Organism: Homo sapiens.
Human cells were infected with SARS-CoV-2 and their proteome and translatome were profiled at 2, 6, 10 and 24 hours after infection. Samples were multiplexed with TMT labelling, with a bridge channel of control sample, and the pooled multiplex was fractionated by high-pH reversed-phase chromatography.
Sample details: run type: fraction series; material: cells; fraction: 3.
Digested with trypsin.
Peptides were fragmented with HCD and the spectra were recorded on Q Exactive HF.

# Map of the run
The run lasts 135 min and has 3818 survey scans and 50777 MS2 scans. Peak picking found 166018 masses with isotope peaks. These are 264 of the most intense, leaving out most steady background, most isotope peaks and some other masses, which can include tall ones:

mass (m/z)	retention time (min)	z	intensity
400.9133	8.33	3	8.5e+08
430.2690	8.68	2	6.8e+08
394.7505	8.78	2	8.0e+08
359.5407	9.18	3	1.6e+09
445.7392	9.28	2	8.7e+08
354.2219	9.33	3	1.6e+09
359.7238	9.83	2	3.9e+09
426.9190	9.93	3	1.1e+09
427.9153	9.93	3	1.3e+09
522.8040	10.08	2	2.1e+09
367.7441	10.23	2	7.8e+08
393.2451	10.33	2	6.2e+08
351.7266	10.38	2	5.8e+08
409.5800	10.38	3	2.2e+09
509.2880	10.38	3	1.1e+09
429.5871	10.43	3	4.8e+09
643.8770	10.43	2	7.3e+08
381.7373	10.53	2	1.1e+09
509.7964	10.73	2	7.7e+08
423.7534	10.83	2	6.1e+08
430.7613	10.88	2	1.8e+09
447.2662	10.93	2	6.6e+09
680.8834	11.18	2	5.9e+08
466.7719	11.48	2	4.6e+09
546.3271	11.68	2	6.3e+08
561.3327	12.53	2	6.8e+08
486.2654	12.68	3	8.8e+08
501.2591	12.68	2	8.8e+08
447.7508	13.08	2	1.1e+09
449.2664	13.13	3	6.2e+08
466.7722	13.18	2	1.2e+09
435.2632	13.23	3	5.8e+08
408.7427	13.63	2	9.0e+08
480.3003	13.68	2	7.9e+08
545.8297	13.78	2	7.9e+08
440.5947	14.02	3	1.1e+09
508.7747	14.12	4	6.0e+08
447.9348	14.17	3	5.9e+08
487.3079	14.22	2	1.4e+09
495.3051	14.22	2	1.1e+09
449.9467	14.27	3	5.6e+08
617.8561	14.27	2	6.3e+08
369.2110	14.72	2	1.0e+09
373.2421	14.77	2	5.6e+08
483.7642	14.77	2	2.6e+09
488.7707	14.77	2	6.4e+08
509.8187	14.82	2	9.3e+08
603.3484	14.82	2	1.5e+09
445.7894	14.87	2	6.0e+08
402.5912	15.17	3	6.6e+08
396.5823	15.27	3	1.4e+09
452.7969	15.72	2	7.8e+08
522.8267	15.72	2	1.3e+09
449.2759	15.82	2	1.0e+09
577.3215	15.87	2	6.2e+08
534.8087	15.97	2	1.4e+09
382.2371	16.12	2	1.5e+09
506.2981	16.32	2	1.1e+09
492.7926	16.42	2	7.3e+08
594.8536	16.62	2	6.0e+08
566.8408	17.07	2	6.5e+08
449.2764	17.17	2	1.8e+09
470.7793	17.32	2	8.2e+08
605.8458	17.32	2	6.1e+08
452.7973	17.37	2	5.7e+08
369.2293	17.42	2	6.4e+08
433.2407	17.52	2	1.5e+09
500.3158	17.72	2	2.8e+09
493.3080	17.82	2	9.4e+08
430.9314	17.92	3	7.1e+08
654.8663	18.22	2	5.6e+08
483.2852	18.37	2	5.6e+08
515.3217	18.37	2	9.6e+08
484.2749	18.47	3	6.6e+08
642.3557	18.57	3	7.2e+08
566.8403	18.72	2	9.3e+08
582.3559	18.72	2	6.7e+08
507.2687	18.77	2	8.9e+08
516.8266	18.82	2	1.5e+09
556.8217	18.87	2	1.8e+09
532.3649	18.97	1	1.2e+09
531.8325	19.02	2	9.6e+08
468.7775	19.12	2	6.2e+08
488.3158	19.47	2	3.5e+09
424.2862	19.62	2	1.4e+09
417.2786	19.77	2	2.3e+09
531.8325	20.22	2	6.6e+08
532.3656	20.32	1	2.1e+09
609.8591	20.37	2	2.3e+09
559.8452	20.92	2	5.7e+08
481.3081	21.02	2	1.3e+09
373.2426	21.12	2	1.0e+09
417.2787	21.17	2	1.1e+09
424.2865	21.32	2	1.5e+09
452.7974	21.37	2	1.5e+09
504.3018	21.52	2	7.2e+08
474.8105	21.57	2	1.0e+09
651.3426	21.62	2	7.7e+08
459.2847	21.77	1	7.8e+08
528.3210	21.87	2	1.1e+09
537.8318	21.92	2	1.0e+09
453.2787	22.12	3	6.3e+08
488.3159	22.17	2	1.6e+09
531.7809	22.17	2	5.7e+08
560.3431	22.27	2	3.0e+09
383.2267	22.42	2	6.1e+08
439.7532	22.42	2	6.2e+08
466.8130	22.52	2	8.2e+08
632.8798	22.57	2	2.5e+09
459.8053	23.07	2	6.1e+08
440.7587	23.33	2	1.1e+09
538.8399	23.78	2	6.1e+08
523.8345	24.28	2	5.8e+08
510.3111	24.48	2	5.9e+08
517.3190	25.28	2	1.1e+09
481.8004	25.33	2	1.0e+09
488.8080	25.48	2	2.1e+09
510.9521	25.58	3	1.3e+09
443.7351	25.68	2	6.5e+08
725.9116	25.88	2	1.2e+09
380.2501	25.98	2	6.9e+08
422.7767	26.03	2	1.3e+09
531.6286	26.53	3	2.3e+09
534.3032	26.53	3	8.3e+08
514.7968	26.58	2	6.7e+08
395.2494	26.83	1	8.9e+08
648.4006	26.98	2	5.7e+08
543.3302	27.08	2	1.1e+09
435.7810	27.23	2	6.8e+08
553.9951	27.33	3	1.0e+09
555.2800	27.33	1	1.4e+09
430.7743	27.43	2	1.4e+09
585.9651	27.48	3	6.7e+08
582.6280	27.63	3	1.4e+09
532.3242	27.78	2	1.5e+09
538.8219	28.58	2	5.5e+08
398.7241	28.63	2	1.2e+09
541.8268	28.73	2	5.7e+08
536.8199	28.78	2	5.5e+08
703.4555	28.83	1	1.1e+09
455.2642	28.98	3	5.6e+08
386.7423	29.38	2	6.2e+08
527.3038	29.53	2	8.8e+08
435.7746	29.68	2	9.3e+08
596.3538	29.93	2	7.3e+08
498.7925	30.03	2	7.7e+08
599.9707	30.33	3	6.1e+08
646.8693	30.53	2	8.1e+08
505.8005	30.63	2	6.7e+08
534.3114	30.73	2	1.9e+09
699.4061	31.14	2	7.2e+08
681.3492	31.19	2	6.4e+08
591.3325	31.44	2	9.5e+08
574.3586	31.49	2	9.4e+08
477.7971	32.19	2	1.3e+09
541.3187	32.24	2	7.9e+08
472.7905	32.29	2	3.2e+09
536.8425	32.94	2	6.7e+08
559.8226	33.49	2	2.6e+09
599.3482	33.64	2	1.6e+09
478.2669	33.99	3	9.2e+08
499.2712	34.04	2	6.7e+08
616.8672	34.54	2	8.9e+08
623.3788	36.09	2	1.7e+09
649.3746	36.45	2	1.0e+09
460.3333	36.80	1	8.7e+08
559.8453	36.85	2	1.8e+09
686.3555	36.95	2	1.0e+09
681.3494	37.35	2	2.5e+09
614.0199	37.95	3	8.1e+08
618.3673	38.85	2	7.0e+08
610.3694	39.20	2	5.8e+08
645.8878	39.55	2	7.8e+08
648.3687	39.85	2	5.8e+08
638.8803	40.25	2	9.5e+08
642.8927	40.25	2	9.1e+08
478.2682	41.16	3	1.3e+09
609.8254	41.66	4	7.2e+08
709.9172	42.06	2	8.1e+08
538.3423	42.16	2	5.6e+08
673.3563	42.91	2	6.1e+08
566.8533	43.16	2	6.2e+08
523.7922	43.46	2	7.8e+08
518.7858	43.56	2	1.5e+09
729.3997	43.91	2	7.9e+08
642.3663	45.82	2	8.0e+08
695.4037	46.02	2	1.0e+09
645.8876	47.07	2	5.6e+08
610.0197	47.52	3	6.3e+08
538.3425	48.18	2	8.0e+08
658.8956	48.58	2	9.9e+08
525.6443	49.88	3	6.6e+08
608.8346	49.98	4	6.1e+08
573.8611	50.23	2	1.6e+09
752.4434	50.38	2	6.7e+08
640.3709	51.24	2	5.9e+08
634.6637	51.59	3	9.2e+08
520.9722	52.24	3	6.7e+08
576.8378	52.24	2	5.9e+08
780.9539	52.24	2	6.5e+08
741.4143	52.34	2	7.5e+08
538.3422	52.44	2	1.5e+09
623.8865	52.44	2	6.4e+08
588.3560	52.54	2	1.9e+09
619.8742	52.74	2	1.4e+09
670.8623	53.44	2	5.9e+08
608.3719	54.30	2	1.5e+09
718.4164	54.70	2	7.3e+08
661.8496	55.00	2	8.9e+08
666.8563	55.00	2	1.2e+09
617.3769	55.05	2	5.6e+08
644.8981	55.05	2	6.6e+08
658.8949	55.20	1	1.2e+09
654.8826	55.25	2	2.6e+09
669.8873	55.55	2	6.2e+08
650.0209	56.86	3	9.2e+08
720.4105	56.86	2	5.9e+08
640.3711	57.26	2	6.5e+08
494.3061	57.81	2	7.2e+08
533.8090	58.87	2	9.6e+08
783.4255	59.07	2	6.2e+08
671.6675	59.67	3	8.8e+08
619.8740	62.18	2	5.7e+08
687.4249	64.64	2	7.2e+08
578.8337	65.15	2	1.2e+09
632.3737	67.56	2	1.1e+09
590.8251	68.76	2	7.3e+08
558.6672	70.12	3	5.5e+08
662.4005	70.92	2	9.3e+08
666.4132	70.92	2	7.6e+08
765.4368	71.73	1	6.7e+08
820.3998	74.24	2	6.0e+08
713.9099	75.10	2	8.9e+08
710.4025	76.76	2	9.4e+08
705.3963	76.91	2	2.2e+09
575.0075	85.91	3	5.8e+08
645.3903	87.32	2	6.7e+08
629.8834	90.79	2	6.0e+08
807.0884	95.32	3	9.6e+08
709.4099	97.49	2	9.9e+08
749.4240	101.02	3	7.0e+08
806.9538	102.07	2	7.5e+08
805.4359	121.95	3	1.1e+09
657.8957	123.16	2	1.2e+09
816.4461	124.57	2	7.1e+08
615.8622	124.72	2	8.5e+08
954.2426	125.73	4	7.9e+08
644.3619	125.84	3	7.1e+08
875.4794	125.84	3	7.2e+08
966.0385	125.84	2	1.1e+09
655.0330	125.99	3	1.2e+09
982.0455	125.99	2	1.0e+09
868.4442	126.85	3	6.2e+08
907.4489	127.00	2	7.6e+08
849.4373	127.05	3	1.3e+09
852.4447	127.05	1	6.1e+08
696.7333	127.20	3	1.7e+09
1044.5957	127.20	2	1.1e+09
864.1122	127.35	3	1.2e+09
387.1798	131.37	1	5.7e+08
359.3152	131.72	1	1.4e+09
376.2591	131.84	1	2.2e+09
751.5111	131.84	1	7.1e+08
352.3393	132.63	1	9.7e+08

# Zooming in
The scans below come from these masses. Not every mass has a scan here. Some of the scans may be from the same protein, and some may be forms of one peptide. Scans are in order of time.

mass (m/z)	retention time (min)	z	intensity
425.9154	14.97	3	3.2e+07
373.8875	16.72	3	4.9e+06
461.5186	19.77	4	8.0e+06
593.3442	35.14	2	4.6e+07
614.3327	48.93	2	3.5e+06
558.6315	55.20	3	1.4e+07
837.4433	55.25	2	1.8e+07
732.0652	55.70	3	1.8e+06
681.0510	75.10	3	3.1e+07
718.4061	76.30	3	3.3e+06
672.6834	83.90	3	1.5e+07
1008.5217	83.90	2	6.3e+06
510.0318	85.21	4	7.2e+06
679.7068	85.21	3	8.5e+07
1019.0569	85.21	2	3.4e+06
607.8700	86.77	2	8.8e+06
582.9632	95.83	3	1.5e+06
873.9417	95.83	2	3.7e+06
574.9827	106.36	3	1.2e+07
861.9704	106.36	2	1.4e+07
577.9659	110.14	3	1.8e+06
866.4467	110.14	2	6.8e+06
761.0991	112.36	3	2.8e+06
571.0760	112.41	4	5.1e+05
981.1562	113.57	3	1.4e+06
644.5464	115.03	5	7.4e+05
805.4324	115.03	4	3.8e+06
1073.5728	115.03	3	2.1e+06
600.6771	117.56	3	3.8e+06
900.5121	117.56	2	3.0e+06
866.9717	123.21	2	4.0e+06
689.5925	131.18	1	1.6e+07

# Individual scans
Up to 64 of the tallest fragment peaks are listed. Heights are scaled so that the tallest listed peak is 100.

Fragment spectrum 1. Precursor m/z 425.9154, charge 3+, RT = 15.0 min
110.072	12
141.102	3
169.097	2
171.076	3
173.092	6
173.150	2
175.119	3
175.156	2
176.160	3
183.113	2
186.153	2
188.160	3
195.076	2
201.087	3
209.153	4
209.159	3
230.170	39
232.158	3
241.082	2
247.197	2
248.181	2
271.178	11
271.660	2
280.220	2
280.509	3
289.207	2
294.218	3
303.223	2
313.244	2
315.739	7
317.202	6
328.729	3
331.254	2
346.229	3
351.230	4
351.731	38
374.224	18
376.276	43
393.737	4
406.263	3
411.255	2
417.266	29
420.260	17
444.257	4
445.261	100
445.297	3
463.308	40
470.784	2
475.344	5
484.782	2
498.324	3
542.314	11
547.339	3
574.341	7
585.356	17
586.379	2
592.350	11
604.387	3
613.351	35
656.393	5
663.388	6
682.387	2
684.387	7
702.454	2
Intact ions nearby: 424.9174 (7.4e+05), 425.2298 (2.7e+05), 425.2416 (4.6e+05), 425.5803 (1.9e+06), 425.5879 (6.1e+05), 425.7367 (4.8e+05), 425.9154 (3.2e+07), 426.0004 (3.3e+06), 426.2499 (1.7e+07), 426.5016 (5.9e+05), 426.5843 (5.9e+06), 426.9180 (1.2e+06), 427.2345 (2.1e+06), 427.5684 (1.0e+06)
Putative peptide: [+229.1629]-SGAPAAESK[+229.1629] [99%]
Peaks accounted for: 141.102 is int(AP-CO); 169.097 is int(AP); 173.092 is int(AE-CO); 201.087 is int(AE); 230.170 is cleaved tag; 232.158 is y2++; 289.207 is a1+; 317.202 is b1+; 346.229 is a2+; 374.224 is b2+; 376.276 is y1+; 417.266 is a3+; 445.261 is b3+; 445.297 is y2-H2O+; 463.308 is y2+; 542.314 is b4+; 574.341 is y3-H2O+; 585.356 is a5+; 592.350 is y3+; 613.351 is b5+; 656.393 is a6+; 663.388 is y4+; 684.387 is b6+

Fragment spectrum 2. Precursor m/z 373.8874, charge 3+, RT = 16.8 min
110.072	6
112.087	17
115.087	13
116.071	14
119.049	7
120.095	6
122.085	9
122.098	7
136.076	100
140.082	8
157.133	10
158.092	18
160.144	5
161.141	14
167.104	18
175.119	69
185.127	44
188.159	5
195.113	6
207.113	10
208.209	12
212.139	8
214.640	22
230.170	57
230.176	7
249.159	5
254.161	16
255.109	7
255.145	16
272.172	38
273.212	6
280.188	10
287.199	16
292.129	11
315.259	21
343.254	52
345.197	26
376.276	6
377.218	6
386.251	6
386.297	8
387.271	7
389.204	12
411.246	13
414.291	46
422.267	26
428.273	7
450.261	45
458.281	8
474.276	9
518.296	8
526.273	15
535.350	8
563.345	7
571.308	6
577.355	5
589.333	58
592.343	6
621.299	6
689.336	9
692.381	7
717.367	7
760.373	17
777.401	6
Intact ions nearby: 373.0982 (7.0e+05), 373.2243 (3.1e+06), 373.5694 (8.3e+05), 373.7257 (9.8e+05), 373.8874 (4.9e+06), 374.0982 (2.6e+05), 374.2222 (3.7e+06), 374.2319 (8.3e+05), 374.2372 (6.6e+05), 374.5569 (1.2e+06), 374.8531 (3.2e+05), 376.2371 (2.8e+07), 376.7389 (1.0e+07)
Putative peptide: [+229.1629]-IAYDRPR [99%]
Peaks accounted for: 112.087 is immonium R-NH3; 136.076 is immonium Y; 158.092 is y1-NH3+; 175.119 is y1+; 214.640 is y3++; 230.170 is cleaved tag; 254.161 is y2-H2O+; 255.145 is y2-NH3+; 272.172 is y2+; 315.259 is a1+; 343.254 is b1+; 386.297 is a2+; 389.204 is y6++; 411.246 is y3-NH3+; 414.291 is b2+; 428.273 is y3+; 526.273 is y4-NH3+; 577.355 is b3+; 689.336 is y5-NH3+; 692.381 is b4+; 760.373 is y6-NH3+; 777.401 is y6+

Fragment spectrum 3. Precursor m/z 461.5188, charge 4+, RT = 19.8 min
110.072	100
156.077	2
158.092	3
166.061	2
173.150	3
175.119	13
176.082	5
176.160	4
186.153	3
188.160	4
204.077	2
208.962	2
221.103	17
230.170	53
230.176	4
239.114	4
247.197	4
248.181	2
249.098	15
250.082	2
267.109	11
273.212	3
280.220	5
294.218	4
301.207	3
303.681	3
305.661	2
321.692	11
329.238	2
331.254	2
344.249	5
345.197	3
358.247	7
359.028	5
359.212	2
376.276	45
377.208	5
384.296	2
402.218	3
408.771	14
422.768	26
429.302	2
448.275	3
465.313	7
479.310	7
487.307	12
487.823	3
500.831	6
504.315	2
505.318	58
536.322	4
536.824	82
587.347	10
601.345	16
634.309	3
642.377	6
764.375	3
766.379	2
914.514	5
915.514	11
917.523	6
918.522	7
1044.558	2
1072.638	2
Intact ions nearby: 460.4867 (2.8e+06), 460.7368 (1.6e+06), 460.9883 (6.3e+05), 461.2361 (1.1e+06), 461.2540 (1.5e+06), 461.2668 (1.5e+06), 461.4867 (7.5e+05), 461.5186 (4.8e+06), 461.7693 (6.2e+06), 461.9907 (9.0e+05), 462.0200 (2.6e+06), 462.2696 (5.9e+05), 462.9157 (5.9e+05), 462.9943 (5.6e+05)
Putative peptide: [+229.1629]-K[+229.1629]QELDEHEK[+229.1629] [99%]
Peaks accounted for: 110.072 is immonium H; 230.170 is cleaved tag; 239.114 is int(EH-CO); 249.098 is int(EH-H2O); 267.109 is int(EH); 294.218 is b1++; 321.692 is y3++; 358.247 is b2++; 376.276 is y1+; 377.208 is y4-H2O++; 422.768 is b3++; 479.310 is b4++; 487.307 is y2-H2O+; 505.318 is y2+; 536.824 is b5++; 601.345 is b6++; 642.377 is y3+; 1072.638 is b5+

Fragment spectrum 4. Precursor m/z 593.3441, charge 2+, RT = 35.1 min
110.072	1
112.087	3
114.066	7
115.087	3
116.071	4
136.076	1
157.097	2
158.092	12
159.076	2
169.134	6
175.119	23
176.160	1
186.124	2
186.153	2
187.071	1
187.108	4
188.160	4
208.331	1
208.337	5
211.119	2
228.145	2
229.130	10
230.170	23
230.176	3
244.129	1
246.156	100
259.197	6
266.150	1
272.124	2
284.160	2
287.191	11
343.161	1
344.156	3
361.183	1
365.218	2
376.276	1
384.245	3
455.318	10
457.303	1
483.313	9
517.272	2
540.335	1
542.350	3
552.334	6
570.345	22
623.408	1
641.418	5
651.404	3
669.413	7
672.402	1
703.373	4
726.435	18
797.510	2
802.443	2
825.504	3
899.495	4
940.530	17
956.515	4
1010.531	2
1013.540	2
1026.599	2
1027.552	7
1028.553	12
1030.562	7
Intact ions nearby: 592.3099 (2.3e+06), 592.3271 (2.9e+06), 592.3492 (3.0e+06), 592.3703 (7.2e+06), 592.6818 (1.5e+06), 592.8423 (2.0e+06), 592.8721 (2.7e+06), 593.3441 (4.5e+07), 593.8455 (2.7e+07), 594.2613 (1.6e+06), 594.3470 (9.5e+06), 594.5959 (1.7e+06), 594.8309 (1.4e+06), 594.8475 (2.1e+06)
Putative peptide: [+229.1629]-GPVSVGVDAR [99%]
Peaks accounted for: 112.087 is immonium R-NH3; 157.097 is int(VG); 158.092 is y1-NH3+; 159.076 is int(DA-CO); 175.119 is y1+; 187.071 is int(DA); 187.108 is int(VS); 228.145 is y2-H2O+; 229.130 is y2-NH3+; 230.170 is cleaved tag; 244.129 is int(SVG); 246.156 is y2+; 259.197 is a1+; 266.150 is int(PVS-H2O); 272.124 is int(GVD); 284.160 is int(PVS); 287.191 is b1+; 343.161 is int(GVDA); 344.156 is y3-NH3+; 361.183 is y3+; 384.245 is b2+; 455.318 is a3+; 483.313 is b3+; 517.272 is y5+; 542.350 is a4+; 552.334 is b4-H2O+; 570.345 is b4+; 641.418 is a5+; 651.404 is b5-H2O+; 669.413 is b5+; 703.373 is y7+; 726.435 is b6+; 797.510 is a7+; 802.443 is y8+; 825.504 is b7+; 899.495 is y9+; 940.530 is b8+

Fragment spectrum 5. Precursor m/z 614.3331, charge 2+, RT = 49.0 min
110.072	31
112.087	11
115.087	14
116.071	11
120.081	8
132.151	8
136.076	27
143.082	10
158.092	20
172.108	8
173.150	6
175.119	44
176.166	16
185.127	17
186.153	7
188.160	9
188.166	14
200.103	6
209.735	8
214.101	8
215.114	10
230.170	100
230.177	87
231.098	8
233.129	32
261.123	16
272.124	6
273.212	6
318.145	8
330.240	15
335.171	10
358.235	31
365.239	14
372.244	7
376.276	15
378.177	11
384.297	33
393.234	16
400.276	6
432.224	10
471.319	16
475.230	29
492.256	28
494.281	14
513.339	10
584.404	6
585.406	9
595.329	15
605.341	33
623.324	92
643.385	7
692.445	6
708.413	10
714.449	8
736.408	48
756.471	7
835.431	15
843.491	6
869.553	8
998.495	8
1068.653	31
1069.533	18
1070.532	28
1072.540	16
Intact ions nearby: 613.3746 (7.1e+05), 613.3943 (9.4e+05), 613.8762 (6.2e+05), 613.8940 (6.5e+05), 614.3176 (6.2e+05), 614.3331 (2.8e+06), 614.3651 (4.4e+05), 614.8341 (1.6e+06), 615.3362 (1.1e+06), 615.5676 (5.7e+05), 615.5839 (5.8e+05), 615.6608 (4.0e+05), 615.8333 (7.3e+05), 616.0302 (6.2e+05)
Putative peptide: [+229.1629]-YTELPYGR [99%]
Peaks accounted for: 112.087 is immonium R-NH3; 136.076 is immonium Y; 158.092 is y1-NH3+; 175.119 is y1+; 215.114 is y2-NH3+; 230.170 is cleaved tag; 318.145 is int(PYG); 365.239 is a1+; 378.177 is y3-NH3+; 393.234 is b1+; 475.230 is y4-NH3+; 492.256 is y4+; 494.281 is b2+; 595.329 is a3+; 605.341 is y5+; 623.324 is b3+; 708.413 is a4+; 736.408 is b4+; 835.431 is y7+

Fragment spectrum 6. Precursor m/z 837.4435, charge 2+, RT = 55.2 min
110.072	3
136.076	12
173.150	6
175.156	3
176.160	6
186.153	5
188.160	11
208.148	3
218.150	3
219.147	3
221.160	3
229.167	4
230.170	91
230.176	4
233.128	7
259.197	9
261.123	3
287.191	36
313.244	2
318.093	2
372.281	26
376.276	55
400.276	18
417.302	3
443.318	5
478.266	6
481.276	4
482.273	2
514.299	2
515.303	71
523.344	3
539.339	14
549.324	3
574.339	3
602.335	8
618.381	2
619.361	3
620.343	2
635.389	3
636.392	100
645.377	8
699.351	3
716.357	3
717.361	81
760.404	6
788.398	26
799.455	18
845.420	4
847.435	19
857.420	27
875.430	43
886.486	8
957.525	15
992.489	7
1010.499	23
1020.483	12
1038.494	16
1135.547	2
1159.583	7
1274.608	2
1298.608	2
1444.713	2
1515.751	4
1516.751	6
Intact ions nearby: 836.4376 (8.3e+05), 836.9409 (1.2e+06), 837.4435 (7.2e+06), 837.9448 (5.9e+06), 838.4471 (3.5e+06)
Putative peptide: [+229.1629]-GIDSDASYPYK[+229.1629] [99%]
Peaks accounted for: 136.076 is immonium Y; 230.170 is cleaved tag; 233.128 is int(YP-CO); 259.197 is a1+; 261.123 is int(YP); 287.191 is b1+; 318.093 is int(DSD); 372.281 is a2+; 376.276 is y1+; 400.276 is b2+; 515.303 is b3+; 539.339 is y2+; 574.339 is a4+; 602.335 is b4+; 618.381 is y3-H2O+; 619.361 is y3-NH3+; 636.392 is y3+; 699.351 is b5-H2O+; 717.361 is b5+; 760.404 is a6+; 788.398 is b6+; 799.455 is y4+; 847.435 is a7+; 857.420 is b7-H2O+; 875.430 is b7+; 886.486 is y5+; 957.525 is y6+; 1010.499 is a8+; 1020.483 is b8-H2O+; 1038.494 is b8+; 1135.547 is b9+; 1159.583 is y8+; 1274.608 is y9+; 1298.608 is b10+

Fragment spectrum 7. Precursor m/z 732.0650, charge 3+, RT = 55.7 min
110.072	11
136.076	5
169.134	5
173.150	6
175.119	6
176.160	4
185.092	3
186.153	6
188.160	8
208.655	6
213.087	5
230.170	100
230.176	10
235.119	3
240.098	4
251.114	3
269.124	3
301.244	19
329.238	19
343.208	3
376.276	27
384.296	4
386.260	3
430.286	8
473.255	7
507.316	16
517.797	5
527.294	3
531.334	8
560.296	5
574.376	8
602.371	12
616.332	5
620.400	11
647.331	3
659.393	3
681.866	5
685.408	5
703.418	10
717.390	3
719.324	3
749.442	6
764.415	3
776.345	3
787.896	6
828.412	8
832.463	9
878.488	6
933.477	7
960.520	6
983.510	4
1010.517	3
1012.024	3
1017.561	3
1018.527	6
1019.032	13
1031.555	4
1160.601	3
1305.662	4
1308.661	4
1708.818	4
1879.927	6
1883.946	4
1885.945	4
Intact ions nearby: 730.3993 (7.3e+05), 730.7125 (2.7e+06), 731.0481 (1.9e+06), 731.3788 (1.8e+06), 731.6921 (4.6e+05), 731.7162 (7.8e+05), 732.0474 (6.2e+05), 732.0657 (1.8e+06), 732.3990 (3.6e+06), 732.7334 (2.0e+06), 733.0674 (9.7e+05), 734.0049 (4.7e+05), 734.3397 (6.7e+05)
Putative peptide: [+229.1629]-VTTATEQAEREEIMK[+229.1629] [99%]
Peaks accounted for: 230.170 is cleaved tag; 301.244 is a1+; 329.238 is b1+; 376.276 is y1+; 430.286 is b2+; 507.316 is y2+; 517.797 is y6++; 531.334 is b3+; 574.376 is a4+; 602.371 is b4+; 620.400 is y3+; 681.866 is y9++; 685.408 is b5-H2O+; 703.418 is b5+; 749.442 is y4+; 787.896 is b12++; 832.463 is b6+; 878.488 is y5+; 933.477 is y14++; 960.520 is b7+; 1017.561 is y6-NH3+; 1031.555 is b8+; 1160.601 is b9+

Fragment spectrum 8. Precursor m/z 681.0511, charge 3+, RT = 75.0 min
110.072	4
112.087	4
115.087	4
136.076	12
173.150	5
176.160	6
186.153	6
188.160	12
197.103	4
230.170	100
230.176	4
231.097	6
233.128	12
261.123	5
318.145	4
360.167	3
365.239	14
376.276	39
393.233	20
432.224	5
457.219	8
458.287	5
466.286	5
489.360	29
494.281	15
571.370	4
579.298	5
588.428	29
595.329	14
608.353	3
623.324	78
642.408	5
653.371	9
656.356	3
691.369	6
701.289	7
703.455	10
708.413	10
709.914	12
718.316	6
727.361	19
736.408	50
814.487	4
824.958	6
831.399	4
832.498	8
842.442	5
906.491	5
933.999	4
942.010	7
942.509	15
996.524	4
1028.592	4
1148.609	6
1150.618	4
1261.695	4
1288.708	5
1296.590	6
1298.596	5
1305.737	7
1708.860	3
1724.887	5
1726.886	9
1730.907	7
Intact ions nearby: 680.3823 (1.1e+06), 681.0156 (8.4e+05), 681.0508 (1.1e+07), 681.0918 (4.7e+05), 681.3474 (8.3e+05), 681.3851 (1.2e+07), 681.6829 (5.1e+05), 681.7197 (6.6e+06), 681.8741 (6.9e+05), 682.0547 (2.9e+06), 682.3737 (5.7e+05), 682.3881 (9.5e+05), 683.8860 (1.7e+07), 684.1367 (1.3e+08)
Relative to scan 5, the neutral mass is about 813.48 Da heavier. Recurring here: that scan's b1+, b2+, b3+ and b4+. Moved by the same mass: that scan's y4+ to 1305.737 (y9+ here).
Putative peptide: [+229.1629]-YTELPYGREDVLK[+229.1629] [99%]
Peaks accounted for: 112.087 is immonium R-NH3; 136.076 is immonium Y; 230.170 is cleaved tag; 231.097 is int(TE); 233.128 is int(PY-CO); 261.123 is int(PY); 318.145 is int(PYG); 365.239 is a1+; 376.276 is y1+; 393.233 is b1+; 466.286 is a2+; 489.360 is y2+; 494.281 is b2+; 588.428 is y3+; 595.329 is a3+; 623.324 is b3+; 653.371 is y9++; 703.455 is y4+; 708.413 is a4+; 709.914 is y10++; 718.316 is int(PYGRED); 727.361 is b10++; 736.408 is b4+; 814.487 is y5-H2O+; 824.958 is y12++; 832.498 is y5+; 996.524 is b6+; 1028.592 is y7-NH3+; 1288.708 is y9-NH3+; 1305.737 is y9+

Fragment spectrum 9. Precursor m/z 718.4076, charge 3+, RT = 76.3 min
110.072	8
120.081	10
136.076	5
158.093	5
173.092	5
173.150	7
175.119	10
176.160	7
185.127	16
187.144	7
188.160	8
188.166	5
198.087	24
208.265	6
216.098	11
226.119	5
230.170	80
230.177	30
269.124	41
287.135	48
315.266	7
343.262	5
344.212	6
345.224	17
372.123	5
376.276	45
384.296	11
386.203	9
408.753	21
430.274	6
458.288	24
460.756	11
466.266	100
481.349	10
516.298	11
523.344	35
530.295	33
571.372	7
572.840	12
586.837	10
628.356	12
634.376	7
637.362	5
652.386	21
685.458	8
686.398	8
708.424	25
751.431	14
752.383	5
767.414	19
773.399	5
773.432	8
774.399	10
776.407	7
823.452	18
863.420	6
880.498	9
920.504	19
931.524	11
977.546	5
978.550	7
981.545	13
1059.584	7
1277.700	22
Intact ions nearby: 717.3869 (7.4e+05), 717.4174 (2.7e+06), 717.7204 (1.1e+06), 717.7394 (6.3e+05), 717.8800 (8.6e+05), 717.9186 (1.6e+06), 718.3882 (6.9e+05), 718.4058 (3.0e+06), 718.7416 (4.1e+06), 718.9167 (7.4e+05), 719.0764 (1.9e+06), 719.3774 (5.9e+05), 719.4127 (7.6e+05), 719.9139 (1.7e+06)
Putative peptide: [+229.1629]-NK[+229.1629]DDQITLDEFK[+229.1629] [99%]
Peaks accounted for: 120.081 is immonium F; 230.170 is cleaved tag; 344.212 is b1+; 376.276 is y1+; 408.753 is b3++; 466.266 is b4++; 523.344 is y2+; 530.295 is b5++; 586.837 is b6++; 628.356 is b7-H2O++; 634.376 is y3-H2O+; 637.362 is b7++; 652.386 is y3+; 767.414 is y4+; 880.498 is y5+; 931.524 is b4+; 981.545 is y6+; 1059.584 is b5+

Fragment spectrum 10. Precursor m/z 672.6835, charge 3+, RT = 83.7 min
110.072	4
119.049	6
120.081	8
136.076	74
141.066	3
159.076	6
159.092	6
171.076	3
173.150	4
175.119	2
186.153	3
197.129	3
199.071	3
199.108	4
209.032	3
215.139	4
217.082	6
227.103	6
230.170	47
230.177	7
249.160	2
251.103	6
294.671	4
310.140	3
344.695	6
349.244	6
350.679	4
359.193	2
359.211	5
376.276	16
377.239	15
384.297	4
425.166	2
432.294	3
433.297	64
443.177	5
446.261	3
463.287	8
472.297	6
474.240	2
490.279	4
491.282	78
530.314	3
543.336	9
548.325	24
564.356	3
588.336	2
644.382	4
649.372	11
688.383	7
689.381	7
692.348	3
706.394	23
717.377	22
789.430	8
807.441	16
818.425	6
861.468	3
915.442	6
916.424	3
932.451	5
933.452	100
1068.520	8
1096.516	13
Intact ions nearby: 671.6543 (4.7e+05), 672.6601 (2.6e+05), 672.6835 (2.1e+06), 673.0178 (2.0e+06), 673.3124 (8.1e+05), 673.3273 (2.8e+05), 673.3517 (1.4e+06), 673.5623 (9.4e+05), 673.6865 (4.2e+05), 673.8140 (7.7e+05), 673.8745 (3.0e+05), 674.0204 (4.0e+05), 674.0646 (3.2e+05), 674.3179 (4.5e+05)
Putative peptide: [+229.1629]-FNPETDYLTGTDGK[+229.1629] [99%]
Peaks accounted for: 120.081 is immonium F; 136.076 is immonium Y; 141.066 is int(TG-H2O); 159.076 is int(TG); 197.129 is int(LT-H2O); 199.071 is int(TD-H2O); 199.108 is int(PE-CO); 215.139 is int(LT); 217.082 is int(TD); 227.103 is int(PE); 230.170 is cleaved tag; 344.695 is y5-H2O++; 349.244 is a1+; 376.276 is y1+; 377.239 is b1+; 433.297 is y2+; 443.177 is int(PETD); 463.287 is a2+; 491.282 is b2+; 530.314 is y3-H2O+; 548.325 is y3+; 588.336 is b3+; 649.372 is y4+; 688.383 is y5-H2O+; 689.381 is a4+; 706.394 is y5+; 717.377 is b4+; 789.430 is y6-H2O+; 807.441 is y6+; 818.425 is b5+; 915.442 is b6-H2O+; 916.424 is b6-NH3+; 933.452 is b6+; 1068.520 is a7+; 1096.516 is b7+

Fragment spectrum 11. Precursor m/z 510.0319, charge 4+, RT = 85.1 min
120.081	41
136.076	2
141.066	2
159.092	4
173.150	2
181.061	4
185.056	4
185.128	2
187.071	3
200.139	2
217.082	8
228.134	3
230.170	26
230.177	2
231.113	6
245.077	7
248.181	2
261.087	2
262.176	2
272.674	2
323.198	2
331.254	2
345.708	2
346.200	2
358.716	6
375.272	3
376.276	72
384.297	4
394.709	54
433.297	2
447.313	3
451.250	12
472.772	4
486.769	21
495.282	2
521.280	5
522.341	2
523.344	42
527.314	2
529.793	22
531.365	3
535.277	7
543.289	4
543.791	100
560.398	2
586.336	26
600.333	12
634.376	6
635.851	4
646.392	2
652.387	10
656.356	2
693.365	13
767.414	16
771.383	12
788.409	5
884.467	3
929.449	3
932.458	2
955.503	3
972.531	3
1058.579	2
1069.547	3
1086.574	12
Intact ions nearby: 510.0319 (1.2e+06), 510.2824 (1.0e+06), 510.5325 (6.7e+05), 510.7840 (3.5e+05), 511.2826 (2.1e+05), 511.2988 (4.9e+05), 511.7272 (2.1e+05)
Putative peptide: [+229.1629]-TGREDIANLADEFK[+229.1629] [99%]
Peaks accounted for: 120.081 is immonium F; 185.128 is int(IA); 187.071 is int(AD); 200.139 is int(NL-CO); 217.082 is int(ED-CO); 228.134 is int(NL); 230.170 is cleaved tag; 245.077 is int(ED); 262.176 is y2++; 272.674 is b3++; 376.276 is y1+; 394.709 is b5++; 451.250 is b6++; 486.769 is b7++; 523.344 is y2+; 527.314 is b3-NH3+; 535.277 is b8-NH3++; 543.791 is b8++; 600.333 is b9++; 634.376 is y3-H2O+; 635.851 is b10++; 652.387 is y3+; 656.356 is b4-NH3+; 693.365 is b11++; 767.414 is y4+; 771.383 is b5-NH3+; 788.409 is b5+; 884.467 is b6-NH3+; 955.503 is b7-NH3+; 972.531 is b7+; 1058.579 is a8+; 1069.547 is b8-NH3+; 1086.574 is b8+

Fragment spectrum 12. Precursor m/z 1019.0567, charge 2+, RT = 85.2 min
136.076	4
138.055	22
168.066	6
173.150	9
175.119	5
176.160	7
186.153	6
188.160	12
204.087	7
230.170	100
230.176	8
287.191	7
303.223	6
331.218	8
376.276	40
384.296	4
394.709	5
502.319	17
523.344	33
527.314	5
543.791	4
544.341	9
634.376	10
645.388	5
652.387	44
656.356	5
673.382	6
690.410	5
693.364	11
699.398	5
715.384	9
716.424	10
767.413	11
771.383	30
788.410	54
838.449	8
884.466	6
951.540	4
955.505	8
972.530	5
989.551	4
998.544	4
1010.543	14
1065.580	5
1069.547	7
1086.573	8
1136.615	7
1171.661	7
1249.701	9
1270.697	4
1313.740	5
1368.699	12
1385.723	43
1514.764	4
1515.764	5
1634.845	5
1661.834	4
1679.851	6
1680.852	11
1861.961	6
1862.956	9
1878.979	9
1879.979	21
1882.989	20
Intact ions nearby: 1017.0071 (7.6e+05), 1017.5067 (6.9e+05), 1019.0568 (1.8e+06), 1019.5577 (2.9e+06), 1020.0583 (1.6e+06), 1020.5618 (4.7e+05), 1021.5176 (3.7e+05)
Same neutral mass as scan 11, in a different charge state and at about the same time. Recurring here: that scan's b7+, b8+, b8++, b11++, y1+, y2+, y3+ and y4+.
Putative peptide: [+229.1629]-TGREDIANLADEFK[+229.1629] [99%]
Peaks accounted for: 230.170 is cleaved tag; 303.223 is a1+; 331.218 is b1+; 376.276 is y1+; 523.344 is y2+; 527.314 is b3-NH3+; 543.791 is b8++; 544.341 is b3+; 634.376 is y3-H2O+; 645.388 is a4+; 652.387 is y3+; 656.356 is b4-NH3+; 673.382 is b4+; 693.364 is b11++; 767.413 is y4+; 771.383 is b5-NH3+; 788.410 is b5+; 838.449 is y5+; 884.466 is b6-NH3+; 951.540 is y6+; 955.505 is b7-NH3+; 972.530 is b7+; 1010.543 is parent-NH3++; 1065.580 is y7+; 1069.547 is b8-NH3+; 1086.573 is b8+; 1136.615 is y8+; 1249.701 is y9+; 1270.697 is b10+; 1368.699 is b11-NH3+; 1385.723 is b11+; 1514.764 is b12+; 1515.764 is b12+ isotope; 1661.834 is b13+

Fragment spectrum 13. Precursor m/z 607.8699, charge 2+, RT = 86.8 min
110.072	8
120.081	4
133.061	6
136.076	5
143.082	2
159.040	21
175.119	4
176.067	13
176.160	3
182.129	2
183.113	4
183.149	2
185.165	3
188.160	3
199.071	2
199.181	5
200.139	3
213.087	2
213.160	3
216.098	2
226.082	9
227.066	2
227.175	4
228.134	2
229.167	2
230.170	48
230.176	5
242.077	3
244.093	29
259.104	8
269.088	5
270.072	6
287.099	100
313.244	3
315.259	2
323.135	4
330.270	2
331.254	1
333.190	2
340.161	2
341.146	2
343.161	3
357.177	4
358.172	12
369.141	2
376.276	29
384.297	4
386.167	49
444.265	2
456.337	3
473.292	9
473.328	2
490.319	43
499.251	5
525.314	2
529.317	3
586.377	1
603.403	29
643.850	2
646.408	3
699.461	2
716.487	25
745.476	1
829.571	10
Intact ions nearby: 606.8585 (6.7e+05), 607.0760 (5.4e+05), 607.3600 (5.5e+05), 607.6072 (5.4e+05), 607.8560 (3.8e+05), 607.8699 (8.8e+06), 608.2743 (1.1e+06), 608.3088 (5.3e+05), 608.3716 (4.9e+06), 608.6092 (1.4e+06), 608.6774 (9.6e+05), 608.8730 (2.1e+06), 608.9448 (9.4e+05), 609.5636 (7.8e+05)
Putative peptide: unidentified

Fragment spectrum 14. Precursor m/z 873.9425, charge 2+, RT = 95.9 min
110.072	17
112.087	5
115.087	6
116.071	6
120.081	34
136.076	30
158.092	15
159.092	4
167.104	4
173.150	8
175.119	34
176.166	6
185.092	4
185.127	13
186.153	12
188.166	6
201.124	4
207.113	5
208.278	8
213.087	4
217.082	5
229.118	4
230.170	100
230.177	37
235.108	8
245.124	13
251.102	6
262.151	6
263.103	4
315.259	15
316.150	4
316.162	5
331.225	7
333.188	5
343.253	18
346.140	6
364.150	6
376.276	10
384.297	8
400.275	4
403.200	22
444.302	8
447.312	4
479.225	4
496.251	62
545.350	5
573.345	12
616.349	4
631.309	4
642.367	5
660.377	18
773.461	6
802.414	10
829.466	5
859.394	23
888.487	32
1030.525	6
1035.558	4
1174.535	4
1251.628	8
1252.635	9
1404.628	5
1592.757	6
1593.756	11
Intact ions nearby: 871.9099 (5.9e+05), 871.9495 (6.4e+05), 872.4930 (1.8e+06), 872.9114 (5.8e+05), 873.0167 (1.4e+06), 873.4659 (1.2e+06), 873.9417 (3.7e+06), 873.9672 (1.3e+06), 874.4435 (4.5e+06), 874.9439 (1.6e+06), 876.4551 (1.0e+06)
Putative peptide: [+229.1629]-LTESLDFTDYASR [99%]
Peaks accounted for: 112.087 is immonium R-NH3; 120.081 is immonium F; 136.076 is immonium Y; 158.092 is y1-NH3+; 175.119 is y1+; 201.124 is int(SL); 207.113 is int(YA-CO); 217.082 is int(ES); 229.118 is int(LD); 230.170 is cleaved tag; 235.108 is int(YA); 245.124 is y2-NH3+; 262.151 is y2+; 263.103 is int(DF); 315.259 is a1+; 316.150 is int(SLD); 316.162 is y3-NH3+; 333.188 is y3+; 343.253 is b1+; 346.140 is int(DFT-H2O); 364.150 is int(DFT); 444.302 is b2+; 479.225 is y4-NH3+; 496.251 is y4+; 545.350 is a3+; 573.345 is b3+; 642.367 is b4-H2O+; 660.377 is b4+; 773.461 is b5+; 859.394 is y7+; 888.487 is b6+; 1035.558 is b7+; 1174.535 is y10+; 1251.628 is b9+; 1252.635 is b9+ isotope; 1404.628 is y12+

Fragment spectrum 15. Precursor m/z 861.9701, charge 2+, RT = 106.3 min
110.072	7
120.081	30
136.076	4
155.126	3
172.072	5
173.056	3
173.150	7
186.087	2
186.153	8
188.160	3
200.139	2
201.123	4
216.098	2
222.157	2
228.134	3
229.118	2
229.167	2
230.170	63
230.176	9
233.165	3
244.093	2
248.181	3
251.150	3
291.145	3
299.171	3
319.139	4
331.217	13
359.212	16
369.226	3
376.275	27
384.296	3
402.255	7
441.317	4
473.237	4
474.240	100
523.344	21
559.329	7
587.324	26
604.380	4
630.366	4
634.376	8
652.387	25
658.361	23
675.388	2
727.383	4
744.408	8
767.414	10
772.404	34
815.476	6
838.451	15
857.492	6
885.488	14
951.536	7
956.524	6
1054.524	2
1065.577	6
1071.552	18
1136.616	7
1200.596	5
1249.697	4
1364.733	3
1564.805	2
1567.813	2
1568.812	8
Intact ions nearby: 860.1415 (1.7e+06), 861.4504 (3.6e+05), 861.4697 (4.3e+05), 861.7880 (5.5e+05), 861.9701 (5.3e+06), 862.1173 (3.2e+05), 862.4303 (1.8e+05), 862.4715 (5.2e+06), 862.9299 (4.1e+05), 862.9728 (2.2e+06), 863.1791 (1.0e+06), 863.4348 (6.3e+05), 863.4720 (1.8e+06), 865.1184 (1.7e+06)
Relative to scan 11, this peptide measures about 314.17 Da lighter. Shared peaks include scan 11's y1+, y2+, y3+ and y4+. Moved by the same mass: that scan's b5+ to 474.240 (b2+ here), b7+ to 658.361 (b4+ here), b8+ to 772.404 (b5+ here).
Putative peptide: [+229.1629]-EDIANLADEFK[+229.1629] [99%]
Peaks accounted for: 120.081 is immonium F; 186.087 is int(AN); 200.139 is int(NL-CO); 201.123 is int(DI-CO); 228.134 is int(NL); 229.118 is int(DI); 230.170 is cleaved tag; 299.171 is int(IAN); 331.217 is a1+; 359.212 is b1+; 376.275 is y1+; 474.240 is b2+; 523.344 is y2+; 559.329 is a3+; 587.324 is b3+; 630.366 is a4+; 634.376 is y3-H2O+; 652.387 is y3+; 658.361 is b4+; 744.408 is a5+; 767.414 is y4+; 772.404 is b5+; 838.451 is y5+; 857.492 is a6+; 885.488 is b6+; 951.536 is y6+; 956.524 is b7+; 1054.524 is b8-NH3+; 1065.577 is y7+; 1071.552 is b8+; 1136.616 is y8+; 1200.596 is b9+; 1249.697 is y9+; 1364.733 is y10+

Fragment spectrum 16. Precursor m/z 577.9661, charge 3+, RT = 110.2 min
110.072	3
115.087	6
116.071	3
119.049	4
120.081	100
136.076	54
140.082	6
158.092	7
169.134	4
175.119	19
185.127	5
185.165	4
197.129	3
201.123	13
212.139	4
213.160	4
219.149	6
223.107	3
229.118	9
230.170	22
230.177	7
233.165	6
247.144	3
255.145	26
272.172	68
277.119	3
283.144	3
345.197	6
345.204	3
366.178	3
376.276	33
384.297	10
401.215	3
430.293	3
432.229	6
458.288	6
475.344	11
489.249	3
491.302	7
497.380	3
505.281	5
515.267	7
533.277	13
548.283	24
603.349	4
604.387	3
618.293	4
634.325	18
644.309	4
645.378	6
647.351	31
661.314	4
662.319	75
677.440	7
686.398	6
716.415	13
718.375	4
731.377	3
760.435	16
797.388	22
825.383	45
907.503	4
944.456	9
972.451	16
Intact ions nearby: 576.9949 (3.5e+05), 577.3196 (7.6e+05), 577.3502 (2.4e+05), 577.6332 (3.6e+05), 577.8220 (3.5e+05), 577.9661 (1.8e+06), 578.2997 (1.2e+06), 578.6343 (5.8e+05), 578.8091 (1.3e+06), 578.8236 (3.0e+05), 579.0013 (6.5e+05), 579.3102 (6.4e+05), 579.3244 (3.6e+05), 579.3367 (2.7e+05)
Putative peptide: [+229.1629]-DSTEYFIVFEPR [99%]
Peaks accounted for: 120.081 is immonium F; 136.076 is immonium Y; 158.092 is y1-NH3+; 175.119 is y1+; 185.165 is int(IV-CO); 213.160 is int(IV); 219.149 is int(VF-CO); 230.170 is cleaved tag; 247.144 is int(VF); 255.145 is y2-NH3+; 272.172 is y2+; 277.119 is int(FE); 345.197 is b1+; 401.215 is y3+; 432.229 is b2+; 505.281 is a3+; 515.267 is b3-H2O+; 533.277 is b3+; 548.283 is y4+; 634.325 is a4+; 644.309 is b4-H2O+; 647.351 is y5+; 662.319 is b4+; 760.435 is y6+; 797.388 is a5+; 825.383 is b5+; 907.503 is y7+; 944.456 is a6+; 972.451 is b6+

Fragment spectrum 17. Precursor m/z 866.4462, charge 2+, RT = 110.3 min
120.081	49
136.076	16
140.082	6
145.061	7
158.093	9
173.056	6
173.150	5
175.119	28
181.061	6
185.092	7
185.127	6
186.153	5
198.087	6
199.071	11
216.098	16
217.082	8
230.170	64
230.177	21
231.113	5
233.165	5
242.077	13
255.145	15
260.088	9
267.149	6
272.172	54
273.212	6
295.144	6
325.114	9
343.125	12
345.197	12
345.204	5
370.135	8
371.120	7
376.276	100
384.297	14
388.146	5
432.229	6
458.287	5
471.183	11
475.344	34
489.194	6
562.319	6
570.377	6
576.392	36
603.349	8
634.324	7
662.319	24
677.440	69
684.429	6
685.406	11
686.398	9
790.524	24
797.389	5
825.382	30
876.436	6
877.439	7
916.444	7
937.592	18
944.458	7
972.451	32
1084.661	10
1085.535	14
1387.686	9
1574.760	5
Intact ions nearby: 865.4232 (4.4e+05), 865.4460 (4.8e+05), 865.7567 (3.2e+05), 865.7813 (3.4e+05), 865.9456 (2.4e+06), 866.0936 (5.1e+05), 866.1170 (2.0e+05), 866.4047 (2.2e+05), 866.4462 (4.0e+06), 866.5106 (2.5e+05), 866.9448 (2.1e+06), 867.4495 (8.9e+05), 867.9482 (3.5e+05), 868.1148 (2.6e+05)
Same neutral mass as scan 16, in a different charge state and at about the same time. The peaks in common include scan 16's b1+, b2+, b4+, b5+, b6+, y1+ and y2+.
Putative peptide: [+229.1629]-DSTEYFIVFEPR [99%]
Peaks accounted for: 120.081 is immonium F; 136.076 is immonium Y; 158.093 is y1-NH3+; 175.119 is y1+; 230.170 is cleaved tag; 255.145 is y2-NH3+; 272.172 is y2+; 345.197 is b1+; 432.229 is b2+; 634.324 is a4+; 662.319 is b4+; 797.389 is a5+; 825.382 is b5+; 944.458 is a6+; 972.451 is b6+; 1085.535 is b7+; 1387.686 is y11+

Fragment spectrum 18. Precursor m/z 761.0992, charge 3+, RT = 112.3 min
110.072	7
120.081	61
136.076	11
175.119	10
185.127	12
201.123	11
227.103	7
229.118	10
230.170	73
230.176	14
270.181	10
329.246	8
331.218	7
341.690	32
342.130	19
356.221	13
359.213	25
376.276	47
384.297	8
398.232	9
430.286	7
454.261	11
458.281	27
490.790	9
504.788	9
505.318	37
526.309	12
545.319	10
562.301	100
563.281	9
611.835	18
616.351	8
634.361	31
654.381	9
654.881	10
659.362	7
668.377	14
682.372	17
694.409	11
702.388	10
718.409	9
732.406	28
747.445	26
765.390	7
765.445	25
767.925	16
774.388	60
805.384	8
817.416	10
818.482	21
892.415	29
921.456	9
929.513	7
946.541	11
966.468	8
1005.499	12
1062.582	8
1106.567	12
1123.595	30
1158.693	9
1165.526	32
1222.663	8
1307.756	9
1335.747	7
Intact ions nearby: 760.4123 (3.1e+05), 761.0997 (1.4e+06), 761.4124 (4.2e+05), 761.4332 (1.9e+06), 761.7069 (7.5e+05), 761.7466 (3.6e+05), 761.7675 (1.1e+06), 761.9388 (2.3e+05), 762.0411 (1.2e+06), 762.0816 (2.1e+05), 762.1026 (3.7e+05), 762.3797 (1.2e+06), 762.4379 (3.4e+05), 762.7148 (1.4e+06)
Putative peptide: [+229.1629]-EVPRAPEDVIQALEEK[+229.1629] [99%]
Peaks accounted for: 185.127 is int(AL); 227.103 is int(PE); 230.170 is cleaved tag; 331.218 is a1+; 342.130 is int(PED); 356.221 is b4++; 359.213 is b1+; 376.276 is y1+; 430.286 is a2+; 458.281 is b2+; 504.788 is b7++; 505.318 is y2+; 562.301 is b8++; 611.835 is b9++; 616.351 is y3-H2O+; 634.361 is y3+; 668.377 is b10++; 694.409 is b4-NH3+; 732.406 is b11++; 747.445 is y4+; 765.445 is b5-NH3+; 767.925 is b12++; 818.482 is y5+; 929.513 is y6-NH3+; 946.541 is y6+; 1106.567 is b8-NH3+; 1123.595 is b8+; 1158.693 is y8+; 1222.663 is b9+; 1307.756 is a10+; 1335.747 is b10+

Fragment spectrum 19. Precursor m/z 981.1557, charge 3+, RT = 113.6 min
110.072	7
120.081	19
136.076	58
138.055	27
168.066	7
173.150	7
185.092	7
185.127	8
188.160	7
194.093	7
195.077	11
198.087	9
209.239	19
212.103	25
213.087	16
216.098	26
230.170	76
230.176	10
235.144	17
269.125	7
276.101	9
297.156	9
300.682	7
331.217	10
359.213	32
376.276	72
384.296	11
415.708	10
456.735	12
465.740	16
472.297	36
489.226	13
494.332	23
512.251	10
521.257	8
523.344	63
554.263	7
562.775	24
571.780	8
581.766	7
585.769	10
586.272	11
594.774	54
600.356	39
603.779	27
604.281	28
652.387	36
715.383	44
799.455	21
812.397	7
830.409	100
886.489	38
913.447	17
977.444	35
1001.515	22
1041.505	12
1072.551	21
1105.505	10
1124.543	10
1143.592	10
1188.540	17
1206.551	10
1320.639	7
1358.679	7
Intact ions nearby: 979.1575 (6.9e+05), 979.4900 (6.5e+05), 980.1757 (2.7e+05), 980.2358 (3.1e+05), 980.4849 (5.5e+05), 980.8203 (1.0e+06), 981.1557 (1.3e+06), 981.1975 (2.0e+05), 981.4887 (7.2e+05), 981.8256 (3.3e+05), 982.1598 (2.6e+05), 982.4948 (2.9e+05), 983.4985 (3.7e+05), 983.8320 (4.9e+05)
Putative peptide: [+229.1629]-EIQDDM[+15.9949]QTLYVNTAADSFEFK[+229.1629] selected as M+2 [99%]
Peaks accounted for: 120.081 is immonium F; 136.076 is immonium Y; 198.087 is int(NT-H2O); 216.098 is int(NT); 230.170 is cleaved tag; 276.101 is int(M[+15.9949]Q); 331.217 is a1+; 359.213 is b1+; 376.276 is y1+; 472.297 is b2+; 523.344 is y2+; 600.356 is b3+; 652.387 is y3+; 715.383 is b4+; 799.455 is y4+; 812.397 is b5-H2O+; 830.409 is b5+; 886.489 is y5+; 913.447 is b6-CH4SO+; 977.444 is b6+; 1001.515 is y6+; 1041.505 is b7-CH4SO+; 1072.551 is y7+; 1105.505 is b7+; 1143.592 is y8+; 1188.540 is b8-H2O+; 1206.551 is b8+; 1358.679 is y10+

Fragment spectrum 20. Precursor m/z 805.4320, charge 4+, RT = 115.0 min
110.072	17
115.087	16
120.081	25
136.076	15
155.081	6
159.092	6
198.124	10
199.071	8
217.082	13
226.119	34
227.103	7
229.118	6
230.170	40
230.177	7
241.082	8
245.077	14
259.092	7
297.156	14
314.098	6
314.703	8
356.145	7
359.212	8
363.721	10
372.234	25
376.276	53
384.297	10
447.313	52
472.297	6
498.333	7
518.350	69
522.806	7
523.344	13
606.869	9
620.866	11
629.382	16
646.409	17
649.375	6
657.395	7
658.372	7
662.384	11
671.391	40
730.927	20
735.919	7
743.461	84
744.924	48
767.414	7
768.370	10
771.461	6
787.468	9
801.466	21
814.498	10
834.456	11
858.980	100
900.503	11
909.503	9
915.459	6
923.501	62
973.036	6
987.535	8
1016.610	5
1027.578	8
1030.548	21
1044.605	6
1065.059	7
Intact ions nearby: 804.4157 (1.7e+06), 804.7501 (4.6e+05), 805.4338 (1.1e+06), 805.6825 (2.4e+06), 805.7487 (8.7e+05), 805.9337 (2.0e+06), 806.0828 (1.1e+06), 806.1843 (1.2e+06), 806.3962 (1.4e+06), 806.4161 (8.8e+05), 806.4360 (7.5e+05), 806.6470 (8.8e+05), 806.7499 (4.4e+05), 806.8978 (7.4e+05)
Putative peptide: [+229.1629]-EYVRPGLPVTFIDEVDSEEAPQAAK[+229.1629] [99%]
Peaks accounted for: 120.081 is immonium F; 136.076 is immonium Y; 155.081 is int(PG); 198.124 is int(PQ-CO); 199.071 is int(SE-H2O); 217.082 is int(SE); 226.119 is int(PQ); 229.118 is int(ID); 230.170 is cleaved tag; 241.082 is int(EE-H2O); 245.077 is int(DE); 259.092 is int(EE); 297.156 is int(APQ); 359.212 is b1+; 363.721 is y5-NH3++; 372.234 is y5++; 376.276 is y1+; 447.313 is y2+; 518.350 is y3+; 522.806 is b7++; 620.866 is b9++; 629.382 is y4-NH3+; 646.409 is y4+; 662.384 is b10-H2O++; 671.391 is b10++; 735.919 is b11-H2O++; 743.461 is y5+; 744.924 is b11++; 801.466 is b12++; 814.498 is y6+; 858.980 is b13++; 923.501 is b14++; 973.036 is b15++; 1016.610 is a7+; 1027.578 is b7-NH3+; 1030.548 is b16++; 1044.605 is b7+; 1065.059 is b17-H2O++

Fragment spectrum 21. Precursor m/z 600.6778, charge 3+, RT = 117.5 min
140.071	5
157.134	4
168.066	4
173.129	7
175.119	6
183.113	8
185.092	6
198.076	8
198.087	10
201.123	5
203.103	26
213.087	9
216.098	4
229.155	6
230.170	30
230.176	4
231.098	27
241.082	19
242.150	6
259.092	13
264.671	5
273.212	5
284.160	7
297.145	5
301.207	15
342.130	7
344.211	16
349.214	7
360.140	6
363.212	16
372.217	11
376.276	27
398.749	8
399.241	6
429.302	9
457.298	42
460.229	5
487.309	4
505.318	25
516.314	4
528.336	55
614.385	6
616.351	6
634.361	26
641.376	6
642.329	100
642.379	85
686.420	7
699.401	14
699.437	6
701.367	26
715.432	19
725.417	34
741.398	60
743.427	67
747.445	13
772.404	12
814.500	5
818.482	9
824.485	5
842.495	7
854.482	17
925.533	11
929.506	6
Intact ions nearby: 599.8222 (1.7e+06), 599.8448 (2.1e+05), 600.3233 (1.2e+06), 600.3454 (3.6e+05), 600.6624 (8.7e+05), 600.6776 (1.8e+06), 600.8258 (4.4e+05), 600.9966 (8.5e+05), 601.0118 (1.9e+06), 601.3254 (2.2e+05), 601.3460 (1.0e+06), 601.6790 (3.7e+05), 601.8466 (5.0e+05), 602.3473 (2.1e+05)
Compared with scan 18, this peptide measures about 481.26 Da lighter. Shared peaks include that scan's y1+, y2+, y3+, y4+ and y5+. Moved by the same mass: that scan's b8+ to 642.329 (b4+ here), b9+ to 741.398 (b5+ here), b10+ to 854.482 (b6+ here).
Putative peptide: [+229.1629]-APEDVIQALEEK[+229.1629] [99%]
Peaks accounted for: 230.170 is cleaved tag; 273.212 is a1+; 301.207 is b1+; 342.130 is int(PED); 376.276 is y1+; 487.309 is y2-H2O+; 505.318 is y2+; 616.351 is y3-H2O+; 634.361 is y3+; 642.329 is b4+; 741.398 is b5+; 747.445 is y4+; 818.482 is y5+; 854.482 is b6+; 929.506 is y6-NH3+

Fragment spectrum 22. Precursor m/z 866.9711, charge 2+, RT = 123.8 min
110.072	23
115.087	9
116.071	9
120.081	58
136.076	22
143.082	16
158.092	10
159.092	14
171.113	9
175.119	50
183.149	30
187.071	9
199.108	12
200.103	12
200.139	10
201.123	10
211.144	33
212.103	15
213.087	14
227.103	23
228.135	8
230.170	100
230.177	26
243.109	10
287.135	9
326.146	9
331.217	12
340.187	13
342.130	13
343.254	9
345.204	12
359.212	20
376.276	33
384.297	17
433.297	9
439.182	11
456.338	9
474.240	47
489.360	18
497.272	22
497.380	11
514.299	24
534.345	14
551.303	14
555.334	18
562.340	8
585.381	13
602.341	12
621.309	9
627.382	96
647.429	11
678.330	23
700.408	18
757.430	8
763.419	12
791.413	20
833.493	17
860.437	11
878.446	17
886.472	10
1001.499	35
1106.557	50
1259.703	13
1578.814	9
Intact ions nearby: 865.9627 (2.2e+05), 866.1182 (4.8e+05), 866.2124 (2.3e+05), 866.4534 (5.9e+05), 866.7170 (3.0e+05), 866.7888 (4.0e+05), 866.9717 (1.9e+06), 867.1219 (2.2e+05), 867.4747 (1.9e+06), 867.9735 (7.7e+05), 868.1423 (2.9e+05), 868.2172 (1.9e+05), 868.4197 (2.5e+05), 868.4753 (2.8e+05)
Putative peptide: [+229.1629]-EDFGLSIDIPLER [99%]
Peaks accounted for: 120.081 is immonium F; 158.092 is y1-NH3+; 175.119 is y1+; 230.170 is cleaved tag; 287.135 is y2-NH3+; 331.217 is a1+; 340.187 is int(PLE); 359.212 is b1+; 474.240 is b2+; 497.272 is y4-NH3+; 514.299 is y4+; 621.309 is b3+; 627.382 is y5+; 678.330 is b4+; 763.419 is a5+; 791.413 is b5+; 860.437 is b6-H2O+; 878.446 is b6+; 1106.557 is b8+; 1259.703 is y11+

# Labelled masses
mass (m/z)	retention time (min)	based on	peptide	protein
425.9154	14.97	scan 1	[+229.1629]-SGAPAAESK[+229.1629]	PHPT1
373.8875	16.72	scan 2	[+229.1629]-IAYDRPR	SUGP2
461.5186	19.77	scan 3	[+229.1629]-K[+229.1629]QELDEHEK[+229.1629]	SMCHD1
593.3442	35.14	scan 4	[+229.1629]-GPVSVGVDAR	CTSS
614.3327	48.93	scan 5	[+229.1629]-YTELPYGR	CTSS
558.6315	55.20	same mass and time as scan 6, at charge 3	[+229.1629]-GIDSDASYPYK[+229.1629]	CTSS
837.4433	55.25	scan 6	[+229.1629]-GIDSDASYPYK[+229.1629]	CTSS
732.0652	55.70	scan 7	[+229.1629]-VTTATEQAEREEIMK[+229.1629]	NUMB
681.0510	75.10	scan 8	[+229.1629]-YTELPYGREDVLK[+229.1629]	CTSS
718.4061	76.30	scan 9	[+229.1629]-NK[+229.1629]DDQITLDEFK[+229.1629]	VSNL1
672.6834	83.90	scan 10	[+229.1629]-FNPETDYLTGTDGK[+229.1629]	ACO2
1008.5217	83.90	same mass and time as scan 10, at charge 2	[+229.1629]-FNPETDYLTGTDGK[+229.1629]	ACO2
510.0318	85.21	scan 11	[+229.1629]-TGREDIANLADEFK[+229.1629]	ACO2
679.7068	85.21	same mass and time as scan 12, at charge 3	[+229.1629]-TGREDIANLADEFK[+229.1629]	ACO2
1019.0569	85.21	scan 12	[+229.1629]-TGREDIANLADEFK[+229.1629]	ACO2
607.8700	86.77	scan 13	not assigned	-
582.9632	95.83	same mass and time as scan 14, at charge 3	[+229.1629]-LTESLDFTDYASR	MTOR
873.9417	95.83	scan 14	[+229.1629]-LTESLDFTDYASR	MTOR
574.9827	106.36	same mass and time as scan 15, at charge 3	[+229.1629]-EDIANLADEFK[+229.1629]	ACO2
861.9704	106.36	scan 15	[+229.1629]-EDIANLADEFK[+229.1629]	ACO2
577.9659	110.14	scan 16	[+229.1629]-DSTEYFIVFEPR	SMCHD1
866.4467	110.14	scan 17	[+229.1629]-DSTEYFIVFEPR	SMCHD1
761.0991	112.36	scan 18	[+229.1629]-EVPRAPEDVIQALEEK[+229.1629]	METTL16
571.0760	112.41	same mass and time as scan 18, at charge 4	[+229.1629]-EVPRAPEDVIQALEEK[+229.1629]	METTL16
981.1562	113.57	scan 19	[+229.1629]-EIQDDM[+15.9949]QTLYVNTAADSFEFK[+229.1629] selected as M+2	SMCHD1
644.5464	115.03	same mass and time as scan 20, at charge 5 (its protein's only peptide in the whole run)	[+229.1629]-EYVRPGLPVTFIDEVDSEEAPQAAK[+229.1629]	TPRN (rests on one peptide)
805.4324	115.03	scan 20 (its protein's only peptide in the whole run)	[+229.1629]-EYVRPGLPVTFIDEVDSEEAPQAAK[+229.1629]	TPRN (rests on one peptide)
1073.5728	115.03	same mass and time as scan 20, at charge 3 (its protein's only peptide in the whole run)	[+229.1629]-EYVRPGLPVTFIDEVDSEEAPQAAK[+229.1629]	TPRN (rests on one peptide)
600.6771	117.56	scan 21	[+229.1629]-APEDVIQALEEK[+229.1629]	METTL16
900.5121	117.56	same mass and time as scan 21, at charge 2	[+229.1629]-APEDVIQALEEK[+229.1629]	METTL16
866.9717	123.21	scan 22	[+229.1629]-EDFGLSIDIPLER	METTL16
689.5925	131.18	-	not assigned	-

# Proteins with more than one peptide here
- Scans 3, 16, 17 and 19: 3 peptides of Structural maintenance of chromosomes flexible hinge domain-containing protein 1 (SMCHD1, A6NHR9). These scans cover residues 394-414, 1585-1596 and 1942-1950 of its 2005 residues.
- Scans 4, 5, 6 and 8: 4 peptides of Cathepsin S (CTSS, P25774). These scans cover residues 197-207, 227-239 and 246-255 of its 331 residues.
- Scans 10, 11, 12 and 15: 3 peptides of Aconitate hydratase, mitochondrial (ACO2, Q99798). These scans cover residues 310-323 and 507-520 of its 780 residues.
- Scans 18, 21 and 22: 3 peptides of RNA N(6)-adenosine-methyltransferase METTL16 (METTL16, Q86W50). These scans cover residues 62-74 and 394-409 of its 562 residues.